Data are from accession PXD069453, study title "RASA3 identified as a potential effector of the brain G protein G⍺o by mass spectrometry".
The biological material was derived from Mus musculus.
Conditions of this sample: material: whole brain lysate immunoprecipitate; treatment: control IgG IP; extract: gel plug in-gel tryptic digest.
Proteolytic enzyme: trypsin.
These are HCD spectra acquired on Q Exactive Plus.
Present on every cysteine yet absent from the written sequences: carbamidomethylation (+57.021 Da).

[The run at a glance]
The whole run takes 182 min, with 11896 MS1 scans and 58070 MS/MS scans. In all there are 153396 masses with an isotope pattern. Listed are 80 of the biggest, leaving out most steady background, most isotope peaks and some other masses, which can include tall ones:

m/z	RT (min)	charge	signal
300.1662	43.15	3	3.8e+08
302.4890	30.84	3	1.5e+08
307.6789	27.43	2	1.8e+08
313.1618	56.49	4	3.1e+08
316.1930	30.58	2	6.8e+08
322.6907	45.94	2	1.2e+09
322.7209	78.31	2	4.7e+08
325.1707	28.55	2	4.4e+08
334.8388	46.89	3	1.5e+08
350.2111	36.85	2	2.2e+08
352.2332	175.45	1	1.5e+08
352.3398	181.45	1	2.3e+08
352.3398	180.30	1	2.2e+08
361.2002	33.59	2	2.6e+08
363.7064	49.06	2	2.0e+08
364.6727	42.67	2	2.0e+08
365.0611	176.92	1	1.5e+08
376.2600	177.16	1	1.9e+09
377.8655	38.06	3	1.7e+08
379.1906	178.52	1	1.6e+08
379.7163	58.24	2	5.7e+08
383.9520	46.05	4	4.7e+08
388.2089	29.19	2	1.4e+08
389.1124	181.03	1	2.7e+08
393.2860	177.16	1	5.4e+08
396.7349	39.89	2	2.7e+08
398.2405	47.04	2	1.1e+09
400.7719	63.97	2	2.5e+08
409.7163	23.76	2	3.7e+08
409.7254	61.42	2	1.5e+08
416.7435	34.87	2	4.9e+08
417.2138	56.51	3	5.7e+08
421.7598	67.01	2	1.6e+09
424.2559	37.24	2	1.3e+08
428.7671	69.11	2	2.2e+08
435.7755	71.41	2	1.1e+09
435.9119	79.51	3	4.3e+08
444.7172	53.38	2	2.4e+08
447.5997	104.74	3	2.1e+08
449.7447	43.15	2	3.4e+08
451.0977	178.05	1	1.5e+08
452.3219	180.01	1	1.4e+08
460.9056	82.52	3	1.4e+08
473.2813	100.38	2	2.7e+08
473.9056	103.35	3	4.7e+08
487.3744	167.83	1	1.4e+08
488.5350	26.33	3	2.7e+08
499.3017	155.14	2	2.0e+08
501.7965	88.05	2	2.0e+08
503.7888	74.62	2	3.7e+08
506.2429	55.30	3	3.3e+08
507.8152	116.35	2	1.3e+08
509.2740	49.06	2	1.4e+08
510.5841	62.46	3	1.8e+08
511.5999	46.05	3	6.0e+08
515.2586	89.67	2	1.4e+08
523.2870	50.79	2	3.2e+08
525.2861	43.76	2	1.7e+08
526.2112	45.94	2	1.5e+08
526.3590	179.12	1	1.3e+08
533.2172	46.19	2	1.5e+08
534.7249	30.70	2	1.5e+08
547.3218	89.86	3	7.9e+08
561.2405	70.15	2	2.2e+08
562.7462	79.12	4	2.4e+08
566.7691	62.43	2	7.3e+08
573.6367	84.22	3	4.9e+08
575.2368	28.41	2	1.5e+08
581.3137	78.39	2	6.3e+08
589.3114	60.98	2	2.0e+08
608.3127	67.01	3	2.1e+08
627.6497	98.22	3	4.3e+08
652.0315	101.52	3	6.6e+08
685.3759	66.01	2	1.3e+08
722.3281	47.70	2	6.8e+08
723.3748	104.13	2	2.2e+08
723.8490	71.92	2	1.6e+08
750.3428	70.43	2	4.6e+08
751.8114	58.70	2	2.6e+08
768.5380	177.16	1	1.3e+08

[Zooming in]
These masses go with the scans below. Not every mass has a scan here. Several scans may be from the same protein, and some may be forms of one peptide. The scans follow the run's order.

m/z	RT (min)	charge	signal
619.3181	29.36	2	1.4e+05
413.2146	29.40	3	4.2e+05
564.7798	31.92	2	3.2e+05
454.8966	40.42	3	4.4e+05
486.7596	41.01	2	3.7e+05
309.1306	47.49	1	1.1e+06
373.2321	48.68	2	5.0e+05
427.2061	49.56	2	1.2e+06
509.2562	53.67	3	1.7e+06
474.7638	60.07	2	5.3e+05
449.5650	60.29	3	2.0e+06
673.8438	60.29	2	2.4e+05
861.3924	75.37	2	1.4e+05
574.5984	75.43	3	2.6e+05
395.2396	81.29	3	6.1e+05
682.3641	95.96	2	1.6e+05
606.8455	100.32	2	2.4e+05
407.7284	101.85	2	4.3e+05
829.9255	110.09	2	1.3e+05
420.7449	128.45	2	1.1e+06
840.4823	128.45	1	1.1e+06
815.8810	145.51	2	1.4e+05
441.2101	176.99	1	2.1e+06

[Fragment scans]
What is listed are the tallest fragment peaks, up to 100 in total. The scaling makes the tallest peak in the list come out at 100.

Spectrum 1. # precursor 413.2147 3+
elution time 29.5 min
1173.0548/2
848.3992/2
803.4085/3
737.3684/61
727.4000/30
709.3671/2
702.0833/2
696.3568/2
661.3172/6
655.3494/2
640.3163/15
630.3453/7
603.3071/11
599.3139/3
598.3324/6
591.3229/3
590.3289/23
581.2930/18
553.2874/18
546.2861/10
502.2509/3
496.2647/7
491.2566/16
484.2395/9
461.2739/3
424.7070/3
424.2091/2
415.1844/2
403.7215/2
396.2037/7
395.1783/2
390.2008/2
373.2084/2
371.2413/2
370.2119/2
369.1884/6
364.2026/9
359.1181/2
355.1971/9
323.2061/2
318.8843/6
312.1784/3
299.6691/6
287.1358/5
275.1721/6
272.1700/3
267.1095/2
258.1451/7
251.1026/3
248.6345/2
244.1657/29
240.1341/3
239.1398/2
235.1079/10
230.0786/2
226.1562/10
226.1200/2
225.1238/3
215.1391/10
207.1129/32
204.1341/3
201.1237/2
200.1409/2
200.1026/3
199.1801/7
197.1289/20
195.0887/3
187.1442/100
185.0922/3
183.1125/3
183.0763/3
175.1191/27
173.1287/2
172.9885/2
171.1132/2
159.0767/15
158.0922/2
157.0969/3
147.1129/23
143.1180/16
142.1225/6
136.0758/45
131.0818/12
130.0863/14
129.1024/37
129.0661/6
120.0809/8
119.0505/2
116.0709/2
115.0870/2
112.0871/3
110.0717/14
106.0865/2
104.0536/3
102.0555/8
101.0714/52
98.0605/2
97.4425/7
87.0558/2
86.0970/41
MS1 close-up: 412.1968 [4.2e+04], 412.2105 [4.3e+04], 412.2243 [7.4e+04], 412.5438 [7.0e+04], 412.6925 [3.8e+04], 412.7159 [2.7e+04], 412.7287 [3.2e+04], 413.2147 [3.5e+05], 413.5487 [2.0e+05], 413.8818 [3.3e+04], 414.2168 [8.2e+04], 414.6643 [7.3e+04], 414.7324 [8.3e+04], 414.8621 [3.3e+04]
Peptide call: TISAQPSGPSHR
Estimated probability: 0.99
Not ruled out: none
Interpreted peaks: 86.0970 -> imm L/I; 101.0714 -> imm Q; 110.0717 -> imm H; 112.0871 -> imm R-17; 158.0922 -> y1-17; 175.1191 -> y1; 187.1442 -> a2; 197.1289 -> b2-18; 215.1391 -> b2; 248.6345 -> y4^2; 287.1358 -> internal-SAQ; 312.1784 -> y2; 355.1971 -> b4-18; 369.1884 -> y7^2; 373.2084 -> b4; 424.2091 -> y8-18^2; 424.7070 -> y8-17^2; 484.2395 -> b5-17; 496.2647 -> y4; 553.2874 -> y5; 581.2930 -> b6-17; 640.3163 -> y6; 737.3684 -> y7; 848.3992 -> y8-17

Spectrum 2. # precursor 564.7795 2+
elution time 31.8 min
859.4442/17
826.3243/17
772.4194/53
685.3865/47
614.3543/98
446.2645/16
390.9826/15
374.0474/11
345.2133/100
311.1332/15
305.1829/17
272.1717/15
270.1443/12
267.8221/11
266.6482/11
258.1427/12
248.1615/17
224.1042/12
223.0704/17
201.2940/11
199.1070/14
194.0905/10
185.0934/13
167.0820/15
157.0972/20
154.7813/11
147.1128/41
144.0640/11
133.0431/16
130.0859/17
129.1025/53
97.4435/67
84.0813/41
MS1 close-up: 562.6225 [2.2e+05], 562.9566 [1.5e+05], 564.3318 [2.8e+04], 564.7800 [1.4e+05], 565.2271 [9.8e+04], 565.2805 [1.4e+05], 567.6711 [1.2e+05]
Peptide call: DGPSSAPATPTK
Estimated probability: 0.99
Not ruled out: none
Interpreted peaks: 84.0813 -> imm K-17; 129.1025 -> y1-18; 130.0859 -> y1-17; 147.1128 -> y1; 157.0972 -> internal-PS-28; 167.0820 -> internal-PS-18; 185.0934 -> internal-PS; 199.1070 -> internal-TP; 248.1615 -> y2; 270.1443 -> internal-PAT; 345.2133 -> y3; 446.2645 -> y4; 614.3543 -> y6; 685.3865 -> y7; 772.4194 -> y8; 859.4442 -> y9

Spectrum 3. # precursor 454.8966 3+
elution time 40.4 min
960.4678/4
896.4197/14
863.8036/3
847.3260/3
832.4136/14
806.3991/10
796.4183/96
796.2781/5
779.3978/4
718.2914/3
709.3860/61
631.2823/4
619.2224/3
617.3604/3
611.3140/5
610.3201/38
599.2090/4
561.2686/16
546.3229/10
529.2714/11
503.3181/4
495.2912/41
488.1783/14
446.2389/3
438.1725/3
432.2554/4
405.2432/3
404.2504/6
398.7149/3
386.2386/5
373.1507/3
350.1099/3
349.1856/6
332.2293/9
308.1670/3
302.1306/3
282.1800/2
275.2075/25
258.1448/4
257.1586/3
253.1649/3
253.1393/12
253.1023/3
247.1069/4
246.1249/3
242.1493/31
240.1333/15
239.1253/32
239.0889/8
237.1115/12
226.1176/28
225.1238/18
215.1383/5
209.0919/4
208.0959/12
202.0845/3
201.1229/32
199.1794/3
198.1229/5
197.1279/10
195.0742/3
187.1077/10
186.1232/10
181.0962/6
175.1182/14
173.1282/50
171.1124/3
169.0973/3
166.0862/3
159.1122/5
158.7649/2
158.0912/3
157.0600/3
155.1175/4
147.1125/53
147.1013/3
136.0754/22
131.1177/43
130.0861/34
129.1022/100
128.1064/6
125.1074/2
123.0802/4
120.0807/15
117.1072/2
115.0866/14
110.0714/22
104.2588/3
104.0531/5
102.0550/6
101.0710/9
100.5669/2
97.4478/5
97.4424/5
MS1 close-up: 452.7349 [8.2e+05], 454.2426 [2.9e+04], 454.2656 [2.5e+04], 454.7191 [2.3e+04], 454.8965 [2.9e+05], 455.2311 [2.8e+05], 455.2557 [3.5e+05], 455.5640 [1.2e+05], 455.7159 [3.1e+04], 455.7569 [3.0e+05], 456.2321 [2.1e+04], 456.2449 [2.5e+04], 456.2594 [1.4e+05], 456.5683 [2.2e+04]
Peptide call: IQPQM(ox)DMVEKK
Estimated probability: 0.55
Not ruled out: IQPQMDM(ox)VEKK, probability 0.45
Interpreted peaks, taking the likeliest candidate: 101.0710 -> imm Q; 102.0550 -> imm E; 104.0531 -> imm M; 129.1022 -> y1-18; 130.0861 -> y1-17; 147.1125 -> y1; 225.1238 -> b2-17; 242.1493 -> b2; 275.2075 -> y2; 386.2386 -> y3-18; 404.2504 -> y3; 503.3181 -> y4; 529.2714 -> y9-64^2; 561.2686 -> y9^2; 896.4197 -> y7
Likely co-fragmented peptide: LSVDYGKK, 2+, precursor 455.26. Ions: 201.1229 -> b2; 332.2293 -> y3; 495.2912 -> y4; 610.3201 -> y5; 709.3860 -> y6; 796.4183 -> y7

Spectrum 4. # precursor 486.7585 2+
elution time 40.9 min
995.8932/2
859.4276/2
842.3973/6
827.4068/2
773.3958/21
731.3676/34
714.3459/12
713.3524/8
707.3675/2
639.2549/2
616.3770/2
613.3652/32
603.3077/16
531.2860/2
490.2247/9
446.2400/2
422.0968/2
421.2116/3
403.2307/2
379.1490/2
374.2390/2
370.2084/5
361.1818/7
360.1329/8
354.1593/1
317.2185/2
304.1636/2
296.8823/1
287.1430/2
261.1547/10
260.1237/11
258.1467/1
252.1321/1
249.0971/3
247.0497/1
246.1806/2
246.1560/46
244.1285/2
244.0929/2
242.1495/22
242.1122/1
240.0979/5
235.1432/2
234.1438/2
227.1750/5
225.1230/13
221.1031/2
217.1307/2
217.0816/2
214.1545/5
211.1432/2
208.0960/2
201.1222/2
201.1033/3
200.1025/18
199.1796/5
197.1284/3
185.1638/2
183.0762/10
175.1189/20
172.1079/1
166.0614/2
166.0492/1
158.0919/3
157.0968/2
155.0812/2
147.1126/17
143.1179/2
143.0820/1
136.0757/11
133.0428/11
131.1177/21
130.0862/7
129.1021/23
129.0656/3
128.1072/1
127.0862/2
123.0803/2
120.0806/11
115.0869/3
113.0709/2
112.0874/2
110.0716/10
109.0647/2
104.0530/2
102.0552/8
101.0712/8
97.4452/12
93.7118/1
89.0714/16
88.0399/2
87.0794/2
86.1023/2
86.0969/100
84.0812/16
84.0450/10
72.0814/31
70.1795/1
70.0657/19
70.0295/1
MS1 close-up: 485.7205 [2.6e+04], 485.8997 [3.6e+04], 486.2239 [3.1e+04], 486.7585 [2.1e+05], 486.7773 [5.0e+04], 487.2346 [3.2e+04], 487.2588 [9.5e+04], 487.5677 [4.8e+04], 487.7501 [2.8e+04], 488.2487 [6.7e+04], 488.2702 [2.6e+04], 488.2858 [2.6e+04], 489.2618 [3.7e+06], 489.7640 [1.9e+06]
Peptide call: LQQIQ(deam)DAR
Estimated probability: 0.99
Not ruled out: none
Interpreted peaks: 84.0450 -> imm Q-17; 86.0969 -> imm L/I; 88.0399 -> imm D; 101.0712 -> imm Q; 112.0874 -> imm R-17; 158.0919 -> y1-17; 175.1189 -> y1; 214.1545 -> a2; 225.1230 -> b2-17; 242.1495 -> b2; 246.1560 -> y2; 361.1818 -> y3; 370.2084 -> b3; 421.2116 -> y7-18^2; 490.2247 -> y4; 603.3077 -> y5; 713.3524 -> y6-18; 714.3459 -> y6-17; 731.3676 -> y6; 842.3973 -> y7-17; 859.4276 -> y7

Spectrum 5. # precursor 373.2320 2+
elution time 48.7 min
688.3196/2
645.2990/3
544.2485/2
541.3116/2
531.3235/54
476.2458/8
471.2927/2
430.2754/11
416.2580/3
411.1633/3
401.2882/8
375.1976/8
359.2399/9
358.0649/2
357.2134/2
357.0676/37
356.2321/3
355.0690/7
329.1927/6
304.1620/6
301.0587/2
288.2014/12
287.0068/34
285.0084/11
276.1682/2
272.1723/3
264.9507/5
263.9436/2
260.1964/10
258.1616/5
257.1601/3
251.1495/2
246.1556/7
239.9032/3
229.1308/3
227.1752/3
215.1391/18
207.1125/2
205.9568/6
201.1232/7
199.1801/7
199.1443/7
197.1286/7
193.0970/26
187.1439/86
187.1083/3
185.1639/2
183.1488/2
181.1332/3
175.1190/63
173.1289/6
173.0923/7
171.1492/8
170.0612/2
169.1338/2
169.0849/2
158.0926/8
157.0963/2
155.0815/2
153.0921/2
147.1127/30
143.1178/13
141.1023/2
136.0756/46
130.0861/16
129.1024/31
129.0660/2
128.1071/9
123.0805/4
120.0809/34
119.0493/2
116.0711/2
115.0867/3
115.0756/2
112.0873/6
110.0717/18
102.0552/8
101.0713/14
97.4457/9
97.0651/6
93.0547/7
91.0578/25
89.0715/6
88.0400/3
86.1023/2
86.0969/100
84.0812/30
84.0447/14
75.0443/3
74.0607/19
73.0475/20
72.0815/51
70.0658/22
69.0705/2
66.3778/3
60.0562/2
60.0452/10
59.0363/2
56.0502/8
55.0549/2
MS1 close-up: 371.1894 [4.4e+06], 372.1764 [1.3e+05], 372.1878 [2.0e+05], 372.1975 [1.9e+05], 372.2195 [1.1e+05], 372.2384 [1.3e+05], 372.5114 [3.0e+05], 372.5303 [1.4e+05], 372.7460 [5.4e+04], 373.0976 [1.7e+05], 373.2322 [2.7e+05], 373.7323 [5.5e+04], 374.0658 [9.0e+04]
Peptide call: TLTAIAR
Estimated probability: 0.98
Not ruled out: none
Interpreted peaks: 74.0607 -> a1; 86.0969 -> imm L/I; 112.0873 -> imm R-17; 158.0926 -> y1-17; 175.1190 -> y1; 187.1439 -> a2; 197.1286 -> b2-18; 215.1391 -> b2; 229.1308 -> y2-17; 246.1556 -> y2; 257.1601 -> y5-18^2; 357.2134 -> internal-TAIA; 359.2399 -> y3; 430.2754 -> y4; 531.3235 -> y5

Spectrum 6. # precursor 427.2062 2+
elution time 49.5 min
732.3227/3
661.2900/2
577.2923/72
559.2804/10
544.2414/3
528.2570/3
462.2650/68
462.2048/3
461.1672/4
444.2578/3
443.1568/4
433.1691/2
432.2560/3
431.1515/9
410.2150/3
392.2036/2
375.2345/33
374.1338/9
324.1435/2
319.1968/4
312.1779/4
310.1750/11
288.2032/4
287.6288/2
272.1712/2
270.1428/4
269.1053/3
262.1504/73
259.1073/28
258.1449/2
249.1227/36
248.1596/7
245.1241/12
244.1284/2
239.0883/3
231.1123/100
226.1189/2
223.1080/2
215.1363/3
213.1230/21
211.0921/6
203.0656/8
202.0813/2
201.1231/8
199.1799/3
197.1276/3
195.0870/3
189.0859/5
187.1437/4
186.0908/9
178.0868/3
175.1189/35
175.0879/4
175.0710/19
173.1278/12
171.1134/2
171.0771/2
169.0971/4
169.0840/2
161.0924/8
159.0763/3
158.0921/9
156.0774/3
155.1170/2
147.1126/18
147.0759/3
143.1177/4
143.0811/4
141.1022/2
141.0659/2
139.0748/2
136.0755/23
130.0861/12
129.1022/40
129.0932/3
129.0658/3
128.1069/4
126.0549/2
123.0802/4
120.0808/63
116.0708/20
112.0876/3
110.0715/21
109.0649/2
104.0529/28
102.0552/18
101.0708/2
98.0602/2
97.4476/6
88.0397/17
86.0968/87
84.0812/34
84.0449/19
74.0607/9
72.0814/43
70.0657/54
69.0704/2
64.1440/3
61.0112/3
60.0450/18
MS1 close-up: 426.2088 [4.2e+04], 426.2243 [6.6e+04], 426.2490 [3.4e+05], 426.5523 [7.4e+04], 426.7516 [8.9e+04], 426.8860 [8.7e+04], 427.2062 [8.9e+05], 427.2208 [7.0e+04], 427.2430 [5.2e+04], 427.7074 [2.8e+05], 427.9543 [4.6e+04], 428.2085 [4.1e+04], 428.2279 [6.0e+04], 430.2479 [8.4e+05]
Peptide call: EFDSISR
Estimated probability: 0.90
Not ruled out: SNNDIPPP, probability 0.05
Interpreted peaks, taking the likeliest candidate: 60.0450 -> imm S; 84.0449 -> imm E-18; 86.0968 -> imm L/I; 88.0397 -> imm D; 102.0552 -> a1; 112.0876 -> imm R-17; 120.0808 -> imm F; 158.0921 -> y1-17; 173.1278 -> internal-SI-28; 175.0710 -> internal-DS-28; 175.1189 -> y1; 201.1231 -> internal-SI; 203.0656 -> internal-DS; 245.1241 -> y2-17; 249.1227 -> a2; 259.1073 -> b2-18; 262.1504 -> y2; 374.1338 -> b3-18; 375.2345 -> y3; 444.2578 -> y4-18; 461.1672 -> b4-18; 462.2650 -> y4; 559.2804 -> y5-18; 577.2923 -> y5

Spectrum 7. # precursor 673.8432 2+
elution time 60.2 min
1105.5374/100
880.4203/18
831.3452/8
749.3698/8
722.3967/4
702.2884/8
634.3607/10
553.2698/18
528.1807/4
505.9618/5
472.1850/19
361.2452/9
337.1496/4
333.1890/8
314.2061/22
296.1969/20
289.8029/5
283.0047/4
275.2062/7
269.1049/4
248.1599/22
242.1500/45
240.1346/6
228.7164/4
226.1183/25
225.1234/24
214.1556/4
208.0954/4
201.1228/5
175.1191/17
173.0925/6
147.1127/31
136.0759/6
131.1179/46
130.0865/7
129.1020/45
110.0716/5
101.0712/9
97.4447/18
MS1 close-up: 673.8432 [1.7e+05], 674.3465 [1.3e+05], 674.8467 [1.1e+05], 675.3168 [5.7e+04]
Peptide call: IQPQMDMVEKK
Estimated probability: 0.99
Not ruled out: none
Interpreted peaks: 101.0712 -> imm Q; 129.1020 -> y1-18; 130.0865 -> y1-17; 147.1127 -> y1; 214.1556 -> a2; 225.1234 -> b2-17; 226.1183 -> internal-QP; 242.1500 -> b2; 275.2062 -> y2; 472.1850 -> internal-PQMD; 553.2698 -> y9^2; 634.3607 -> y5; 880.4203 -> y7; 1105.5374 -> y9

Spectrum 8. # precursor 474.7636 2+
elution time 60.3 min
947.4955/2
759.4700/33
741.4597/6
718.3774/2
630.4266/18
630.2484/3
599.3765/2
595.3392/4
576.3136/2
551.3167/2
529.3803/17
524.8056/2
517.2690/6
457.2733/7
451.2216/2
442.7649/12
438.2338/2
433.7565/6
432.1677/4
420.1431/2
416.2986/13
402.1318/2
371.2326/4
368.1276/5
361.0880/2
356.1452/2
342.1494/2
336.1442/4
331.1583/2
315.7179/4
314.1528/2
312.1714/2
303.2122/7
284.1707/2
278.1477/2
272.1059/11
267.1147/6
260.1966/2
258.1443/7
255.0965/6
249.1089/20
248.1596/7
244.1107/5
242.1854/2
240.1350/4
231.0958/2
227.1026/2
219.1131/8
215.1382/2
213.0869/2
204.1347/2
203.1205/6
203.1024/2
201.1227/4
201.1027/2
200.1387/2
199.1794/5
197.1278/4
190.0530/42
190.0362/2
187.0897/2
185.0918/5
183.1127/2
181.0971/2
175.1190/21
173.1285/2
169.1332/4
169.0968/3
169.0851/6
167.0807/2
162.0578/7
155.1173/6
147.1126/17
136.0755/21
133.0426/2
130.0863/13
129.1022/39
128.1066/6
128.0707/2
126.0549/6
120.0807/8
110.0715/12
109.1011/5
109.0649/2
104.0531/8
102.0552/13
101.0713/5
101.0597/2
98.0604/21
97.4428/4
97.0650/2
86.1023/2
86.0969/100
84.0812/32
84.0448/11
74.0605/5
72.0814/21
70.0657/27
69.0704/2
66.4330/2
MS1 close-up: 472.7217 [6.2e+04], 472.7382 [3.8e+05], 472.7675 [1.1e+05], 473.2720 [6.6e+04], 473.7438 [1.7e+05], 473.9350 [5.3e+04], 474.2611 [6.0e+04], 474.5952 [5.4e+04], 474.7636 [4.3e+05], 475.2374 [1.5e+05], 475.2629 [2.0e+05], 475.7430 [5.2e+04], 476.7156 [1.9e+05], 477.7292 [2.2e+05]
Peptide call: (ac)-M(ox)ETLLKR
Estimated probability: 0.99
Not ruled out: none
Interpreted peaks: 74.0605 -> imm T; 84.0448 -> imm E-18; 84.0812 -> imm K-17; 86.0969 -> imm L/I; 102.0552 -> imm E; 104.0531 -> imm M; 162.0578 -> a1; 175.1190 -> y1; 190.0530 -> b1; 255.0965 -> b2-64; 303.2122 -> y2; 315.7179 -> y5^2; 356.1452 -> b3-64; 371.2326 -> y6-18^2; 402.1318 -> b3-18; 416.2986 -> y3; 420.1431 -> b3; 442.7649 -> precursor-64^2; 529.3803 -> y4; 630.4266 -> y5; 741.4597 -> y6-18; 759.4700 -> y6

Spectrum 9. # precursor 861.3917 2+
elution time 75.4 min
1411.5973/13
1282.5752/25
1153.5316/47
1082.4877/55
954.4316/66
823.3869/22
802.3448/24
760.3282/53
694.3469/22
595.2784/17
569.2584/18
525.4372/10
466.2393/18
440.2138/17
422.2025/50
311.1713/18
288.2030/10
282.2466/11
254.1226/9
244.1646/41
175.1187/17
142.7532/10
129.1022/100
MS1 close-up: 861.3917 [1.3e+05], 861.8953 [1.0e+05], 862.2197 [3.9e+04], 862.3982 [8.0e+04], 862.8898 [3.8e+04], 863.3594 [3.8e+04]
Peptide call: (pyro)-QAKEEAQMEVEQYR
Estimated probability: 0.99
Not ruled out: none
Interpreted peaks: 175.1187 -> y1; 311.1713 -> b3; 422.2025 -> b4-18; 440.2138 -> b4; 466.2393 -> y3; 569.2584 -> b5; 595.2784 -> y4; 694.3469 -> y5; 823.3869 -> y6; 954.4316 -> y7; 1082.4877 -> y8; 1153.5316 -> y9; 1282.5752 -> y10; 1411.5973 -> y11

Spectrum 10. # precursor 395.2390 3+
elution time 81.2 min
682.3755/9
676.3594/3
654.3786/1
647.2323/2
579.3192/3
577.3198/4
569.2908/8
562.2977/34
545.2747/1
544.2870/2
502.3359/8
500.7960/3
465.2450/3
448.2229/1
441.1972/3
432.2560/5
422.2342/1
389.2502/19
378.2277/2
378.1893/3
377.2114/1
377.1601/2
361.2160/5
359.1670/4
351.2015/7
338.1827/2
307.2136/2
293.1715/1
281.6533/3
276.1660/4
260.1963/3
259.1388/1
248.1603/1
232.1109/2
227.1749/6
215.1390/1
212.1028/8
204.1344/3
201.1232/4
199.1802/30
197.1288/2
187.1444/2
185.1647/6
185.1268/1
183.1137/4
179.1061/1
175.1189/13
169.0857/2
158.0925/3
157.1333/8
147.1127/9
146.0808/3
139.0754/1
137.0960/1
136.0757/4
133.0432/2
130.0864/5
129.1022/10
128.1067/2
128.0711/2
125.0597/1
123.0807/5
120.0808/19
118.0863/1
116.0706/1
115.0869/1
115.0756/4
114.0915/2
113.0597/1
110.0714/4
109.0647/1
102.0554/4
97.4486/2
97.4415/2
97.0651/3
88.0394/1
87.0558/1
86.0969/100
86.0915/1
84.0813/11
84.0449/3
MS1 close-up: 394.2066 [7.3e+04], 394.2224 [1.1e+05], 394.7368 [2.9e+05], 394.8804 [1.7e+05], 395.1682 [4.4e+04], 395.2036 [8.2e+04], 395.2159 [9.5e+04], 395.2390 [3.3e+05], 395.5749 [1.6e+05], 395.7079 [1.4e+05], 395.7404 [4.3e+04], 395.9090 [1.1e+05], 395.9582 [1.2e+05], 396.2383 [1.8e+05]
Peptide call: KPVEDIILTR
Estimated probability: 0.98
Not ruled out: none
Interpreted peaks: 84.0449 -> imm E-18; 84.0813 -> imm K-17; 86.0969 -> imm L/I; 88.0394 -> imm D; 102.0554 -> imm E; 158.0925 -> y1-17; 175.1189 -> y1; 259.1388 -> y2-17; 276.1660 -> y2; 307.2136 -> b3-18; 389.2502 -> y3; 441.1972 -> internal-PVED; 502.3359 -> y4; 569.2908 -> b5; 654.3786 -> a6; 682.3755 -> b6

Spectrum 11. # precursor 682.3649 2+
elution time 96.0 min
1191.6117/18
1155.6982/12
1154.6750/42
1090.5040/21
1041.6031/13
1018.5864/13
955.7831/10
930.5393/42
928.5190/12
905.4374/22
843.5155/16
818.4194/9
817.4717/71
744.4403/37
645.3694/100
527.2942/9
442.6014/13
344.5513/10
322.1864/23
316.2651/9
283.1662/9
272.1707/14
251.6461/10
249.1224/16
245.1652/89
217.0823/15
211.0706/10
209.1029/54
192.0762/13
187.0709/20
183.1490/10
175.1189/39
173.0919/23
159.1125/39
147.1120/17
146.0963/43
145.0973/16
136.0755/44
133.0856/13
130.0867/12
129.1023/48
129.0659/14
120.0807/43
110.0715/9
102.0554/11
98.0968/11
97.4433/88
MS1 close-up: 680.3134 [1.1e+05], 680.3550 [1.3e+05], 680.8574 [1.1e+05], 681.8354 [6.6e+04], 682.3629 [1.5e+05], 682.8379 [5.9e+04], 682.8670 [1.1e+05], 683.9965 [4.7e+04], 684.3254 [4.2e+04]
Peptide call: TASSSSVVPYLPR
Estimated probability: 0.99
Not ruled out: none
Interpreted peaks: 136.0755 -> imm Y; 145.0973 -> a2; 173.0919 -> b2; 175.1189 -> y1; 272.1707 -> y2; 645.3694 -> y5; 744.4403 -> y6; 843.5155 -> y7; 930.5393 -> y8

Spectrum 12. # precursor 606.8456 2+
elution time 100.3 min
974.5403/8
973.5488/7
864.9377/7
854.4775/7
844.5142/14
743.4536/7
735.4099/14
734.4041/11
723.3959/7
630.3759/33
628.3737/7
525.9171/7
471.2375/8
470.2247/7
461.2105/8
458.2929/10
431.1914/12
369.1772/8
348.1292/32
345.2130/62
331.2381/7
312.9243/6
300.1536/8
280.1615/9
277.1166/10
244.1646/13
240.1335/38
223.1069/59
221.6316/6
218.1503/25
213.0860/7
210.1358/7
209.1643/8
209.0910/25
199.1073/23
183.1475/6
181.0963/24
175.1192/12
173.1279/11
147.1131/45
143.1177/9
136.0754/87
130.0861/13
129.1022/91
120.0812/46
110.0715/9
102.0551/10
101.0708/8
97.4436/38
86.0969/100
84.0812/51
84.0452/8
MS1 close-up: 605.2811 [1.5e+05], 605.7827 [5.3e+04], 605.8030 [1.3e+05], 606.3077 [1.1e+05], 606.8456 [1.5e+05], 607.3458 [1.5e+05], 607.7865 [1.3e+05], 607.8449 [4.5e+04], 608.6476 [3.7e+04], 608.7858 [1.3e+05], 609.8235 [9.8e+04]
Peptide call: (pyro)-QKETLEAVLAK
Estimated probability: 0.99
Not ruled out: none
Interpreted peaks: 84.0452 -> a1; 84.0812 -> imm K-17; 86.0969 -> imm L/I; 101.0708 -> imm Q; 102.0551 -> imm E; 129.1022 -> y1-18; 130.0861 -> y1-17; 147.1131 -> y1; 218.1503 -> y2; 223.1069 -> b2-17; 240.1335 -> b2; 300.1536 -> internal-EAV; 331.2381 -> y3; 369.1772 -> b3; 470.2247 -> b4; 630.3759 -> y6; 743.4536 -> y7; 844.5142 -> y8; 973.5488 -> y9

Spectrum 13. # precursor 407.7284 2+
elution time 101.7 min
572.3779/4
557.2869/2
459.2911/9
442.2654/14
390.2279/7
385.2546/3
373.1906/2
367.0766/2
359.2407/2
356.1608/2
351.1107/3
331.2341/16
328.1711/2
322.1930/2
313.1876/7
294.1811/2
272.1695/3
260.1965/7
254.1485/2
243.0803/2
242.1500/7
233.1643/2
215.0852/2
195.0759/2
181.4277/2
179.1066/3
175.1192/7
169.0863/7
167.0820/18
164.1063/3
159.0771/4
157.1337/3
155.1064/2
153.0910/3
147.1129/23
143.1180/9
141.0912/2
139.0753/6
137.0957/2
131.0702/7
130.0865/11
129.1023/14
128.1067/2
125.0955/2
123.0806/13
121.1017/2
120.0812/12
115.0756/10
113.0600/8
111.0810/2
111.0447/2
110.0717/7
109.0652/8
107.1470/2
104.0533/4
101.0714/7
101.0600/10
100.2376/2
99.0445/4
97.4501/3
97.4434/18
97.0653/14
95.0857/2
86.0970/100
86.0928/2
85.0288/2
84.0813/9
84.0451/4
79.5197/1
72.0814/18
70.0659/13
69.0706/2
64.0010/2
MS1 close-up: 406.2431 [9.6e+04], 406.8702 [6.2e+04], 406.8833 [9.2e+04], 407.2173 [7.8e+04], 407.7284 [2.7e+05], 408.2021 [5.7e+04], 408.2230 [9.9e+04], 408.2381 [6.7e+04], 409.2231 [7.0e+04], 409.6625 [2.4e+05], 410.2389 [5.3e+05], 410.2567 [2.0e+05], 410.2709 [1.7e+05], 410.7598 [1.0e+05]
Peptide call: (pyro)-QMLQALK
Estimated probability: 0.99
Not ruled out: none
Interpreted peaks: 84.0451 -> a1; 84.0813 -> imm K-17; 86.0970 -> imm L/I; 101.0714 -> imm Q; 104.0533 -> imm M; 129.1023 -> y1-18; 130.0865 -> y1-17; 147.1129 -> y1; 215.0852 -> a2; 243.0803 -> b2; 260.1965 -> y2; 313.1876 -> internal-LQA; 328.1711 -> a3; 331.2341 -> y3; 356.1608 -> b3; 373.1906 -> internal-MLQ; 442.2654 -> y4-17; 459.2911 -> y4; 572.3779 -> y5

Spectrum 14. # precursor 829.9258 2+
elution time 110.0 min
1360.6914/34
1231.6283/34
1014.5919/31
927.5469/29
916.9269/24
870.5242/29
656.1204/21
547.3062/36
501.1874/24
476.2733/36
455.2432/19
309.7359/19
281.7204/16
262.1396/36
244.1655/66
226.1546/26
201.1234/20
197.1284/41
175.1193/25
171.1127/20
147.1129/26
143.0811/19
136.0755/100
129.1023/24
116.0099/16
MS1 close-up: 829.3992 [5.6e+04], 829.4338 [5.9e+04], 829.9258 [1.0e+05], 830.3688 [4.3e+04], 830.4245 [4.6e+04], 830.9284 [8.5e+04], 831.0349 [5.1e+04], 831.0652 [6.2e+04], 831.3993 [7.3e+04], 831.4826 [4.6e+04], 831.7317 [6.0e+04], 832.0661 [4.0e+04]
Peptide call: AAVGEGCSGPLLATLDK
Estimated probability: 0.99
Not ruled out: none
Interpreted peaks: 129.1023 -> y1-18; 143.0811 -> b2; 147.1129 -> y1; 171.1127 -> internal-AV; 262.1396 -> y2; 476.2733 -> y4; 547.3062 -> y5; 870.5242 -> y8; 927.5469 -> y9; 1014.5919 -> y10; 1231.6283 -> y12; 1360.6914 -> y13

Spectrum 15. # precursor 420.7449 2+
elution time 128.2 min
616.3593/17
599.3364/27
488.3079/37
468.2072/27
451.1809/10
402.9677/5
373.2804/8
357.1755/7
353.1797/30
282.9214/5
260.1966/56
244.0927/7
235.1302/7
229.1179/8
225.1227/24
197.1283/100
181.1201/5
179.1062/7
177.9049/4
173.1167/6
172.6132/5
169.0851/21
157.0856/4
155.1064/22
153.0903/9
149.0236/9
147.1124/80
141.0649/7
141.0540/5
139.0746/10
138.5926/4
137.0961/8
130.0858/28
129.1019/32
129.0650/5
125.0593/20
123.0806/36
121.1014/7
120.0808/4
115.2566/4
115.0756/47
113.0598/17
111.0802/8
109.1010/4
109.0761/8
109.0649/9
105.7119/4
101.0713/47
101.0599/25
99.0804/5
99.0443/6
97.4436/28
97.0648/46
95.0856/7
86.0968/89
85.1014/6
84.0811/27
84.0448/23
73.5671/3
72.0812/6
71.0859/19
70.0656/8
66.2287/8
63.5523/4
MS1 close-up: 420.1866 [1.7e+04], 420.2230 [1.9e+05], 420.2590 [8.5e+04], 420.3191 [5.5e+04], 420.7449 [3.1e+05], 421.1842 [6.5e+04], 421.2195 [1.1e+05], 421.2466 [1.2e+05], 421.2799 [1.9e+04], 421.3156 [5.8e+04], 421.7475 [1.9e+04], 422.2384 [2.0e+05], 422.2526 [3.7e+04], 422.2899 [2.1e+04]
Peptide call: (pyro)-QLQDILK
Estimated probability: 0.99
Not ruled out: none
Interpreted peaks: 84.0448 -> a1; 84.0811 -> imm K-17; 86.0968 -> imm L/I; 101.0713 -> imm Q; 129.1019 -> y1-18; 130.0858 -> y1-17; 147.1124 -> y1; 197.1283 -> a2; 225.1227 -> b2; 229.1179 -> internal-DI; 244.0927 -> internal-QD; 260.1966 -> y2; 353.1797 -> b3; 357.1755 -> internal-LQD; 373.2804 -> y3; 451.1809 -> b4-17; 468.2072 -> b4; 488.3079 -> y4; 599.3364 -> y5-17; 616.3593 -> y5

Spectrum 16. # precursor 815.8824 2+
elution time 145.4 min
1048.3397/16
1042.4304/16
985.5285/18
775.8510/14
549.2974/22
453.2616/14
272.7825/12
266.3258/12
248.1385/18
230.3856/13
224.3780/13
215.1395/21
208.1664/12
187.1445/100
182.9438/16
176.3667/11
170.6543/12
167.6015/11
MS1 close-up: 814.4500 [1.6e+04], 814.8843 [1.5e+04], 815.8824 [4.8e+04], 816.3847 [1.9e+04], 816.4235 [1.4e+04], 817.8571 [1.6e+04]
Peptide call: unknown

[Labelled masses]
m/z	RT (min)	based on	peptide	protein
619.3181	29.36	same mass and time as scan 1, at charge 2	TISAQPSGPSHR	Pitpnm2
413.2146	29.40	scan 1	TISAQPSGPSHR	Pitpnm2
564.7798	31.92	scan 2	DGPSSAPATPTK	Vcpip1
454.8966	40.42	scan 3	IQPQM(ox)DMVEKK (site uncertain)	Fn3krp
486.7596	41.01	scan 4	LQQIQ(deam)DAR	Rogdi
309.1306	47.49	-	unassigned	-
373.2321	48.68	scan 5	TLTAIAR	Ipo4
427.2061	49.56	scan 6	EFDSISR	-
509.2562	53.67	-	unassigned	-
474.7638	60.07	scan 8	(ac)-M(ox)ETLLKR	Fn3krp
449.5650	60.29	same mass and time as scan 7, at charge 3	IQPQMDMVEKK	Fn3krp
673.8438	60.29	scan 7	IQPQMDMVEKK	Fn3krp
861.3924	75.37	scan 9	(pyro)-QAKEEAQMEVEQYR	Atp6v1g2
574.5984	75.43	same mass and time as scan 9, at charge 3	(pyro)-QAKEEAQMEVEQYR	Atp6v1g2
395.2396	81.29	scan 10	KPVEDIILTR	Tubgcp2
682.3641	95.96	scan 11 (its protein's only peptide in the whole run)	TASSSSVVPYLPR	Abl2 (rests on one peptide)
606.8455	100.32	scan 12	(pyro)-QKETLEAVLAK	Fcsk
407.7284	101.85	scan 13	(pyro)-QMLQALK	Fsd1
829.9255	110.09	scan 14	AAVGEGCSGPLLATLDK	Fcsk
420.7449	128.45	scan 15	(pyro)-QLQDILK	Rogdi
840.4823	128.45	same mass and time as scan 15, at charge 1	(pyro)-QLQDILK	Rogdi
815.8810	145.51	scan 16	unassigned	-
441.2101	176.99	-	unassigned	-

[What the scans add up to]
- Scans 3, 7 and 8: 2 peptides of Ketosamine-3-kinase (Fn3krp, Q8K274). These scans cover residues 1-7 and 173-183 of its 309 residues.
- Scans 4 and 15: 2 peptides of Protein rogdi homolog (Rogdi, Q3TDK6). These scans cover residues 33-39 and 110-117 of its 287 residues.
- Scans 12 and 14: 2 peptides of L-fucose kinase (Fcsk, Q7TMC8). These scans cover residues 576-592 and 1039-1049 of its 1090 residues.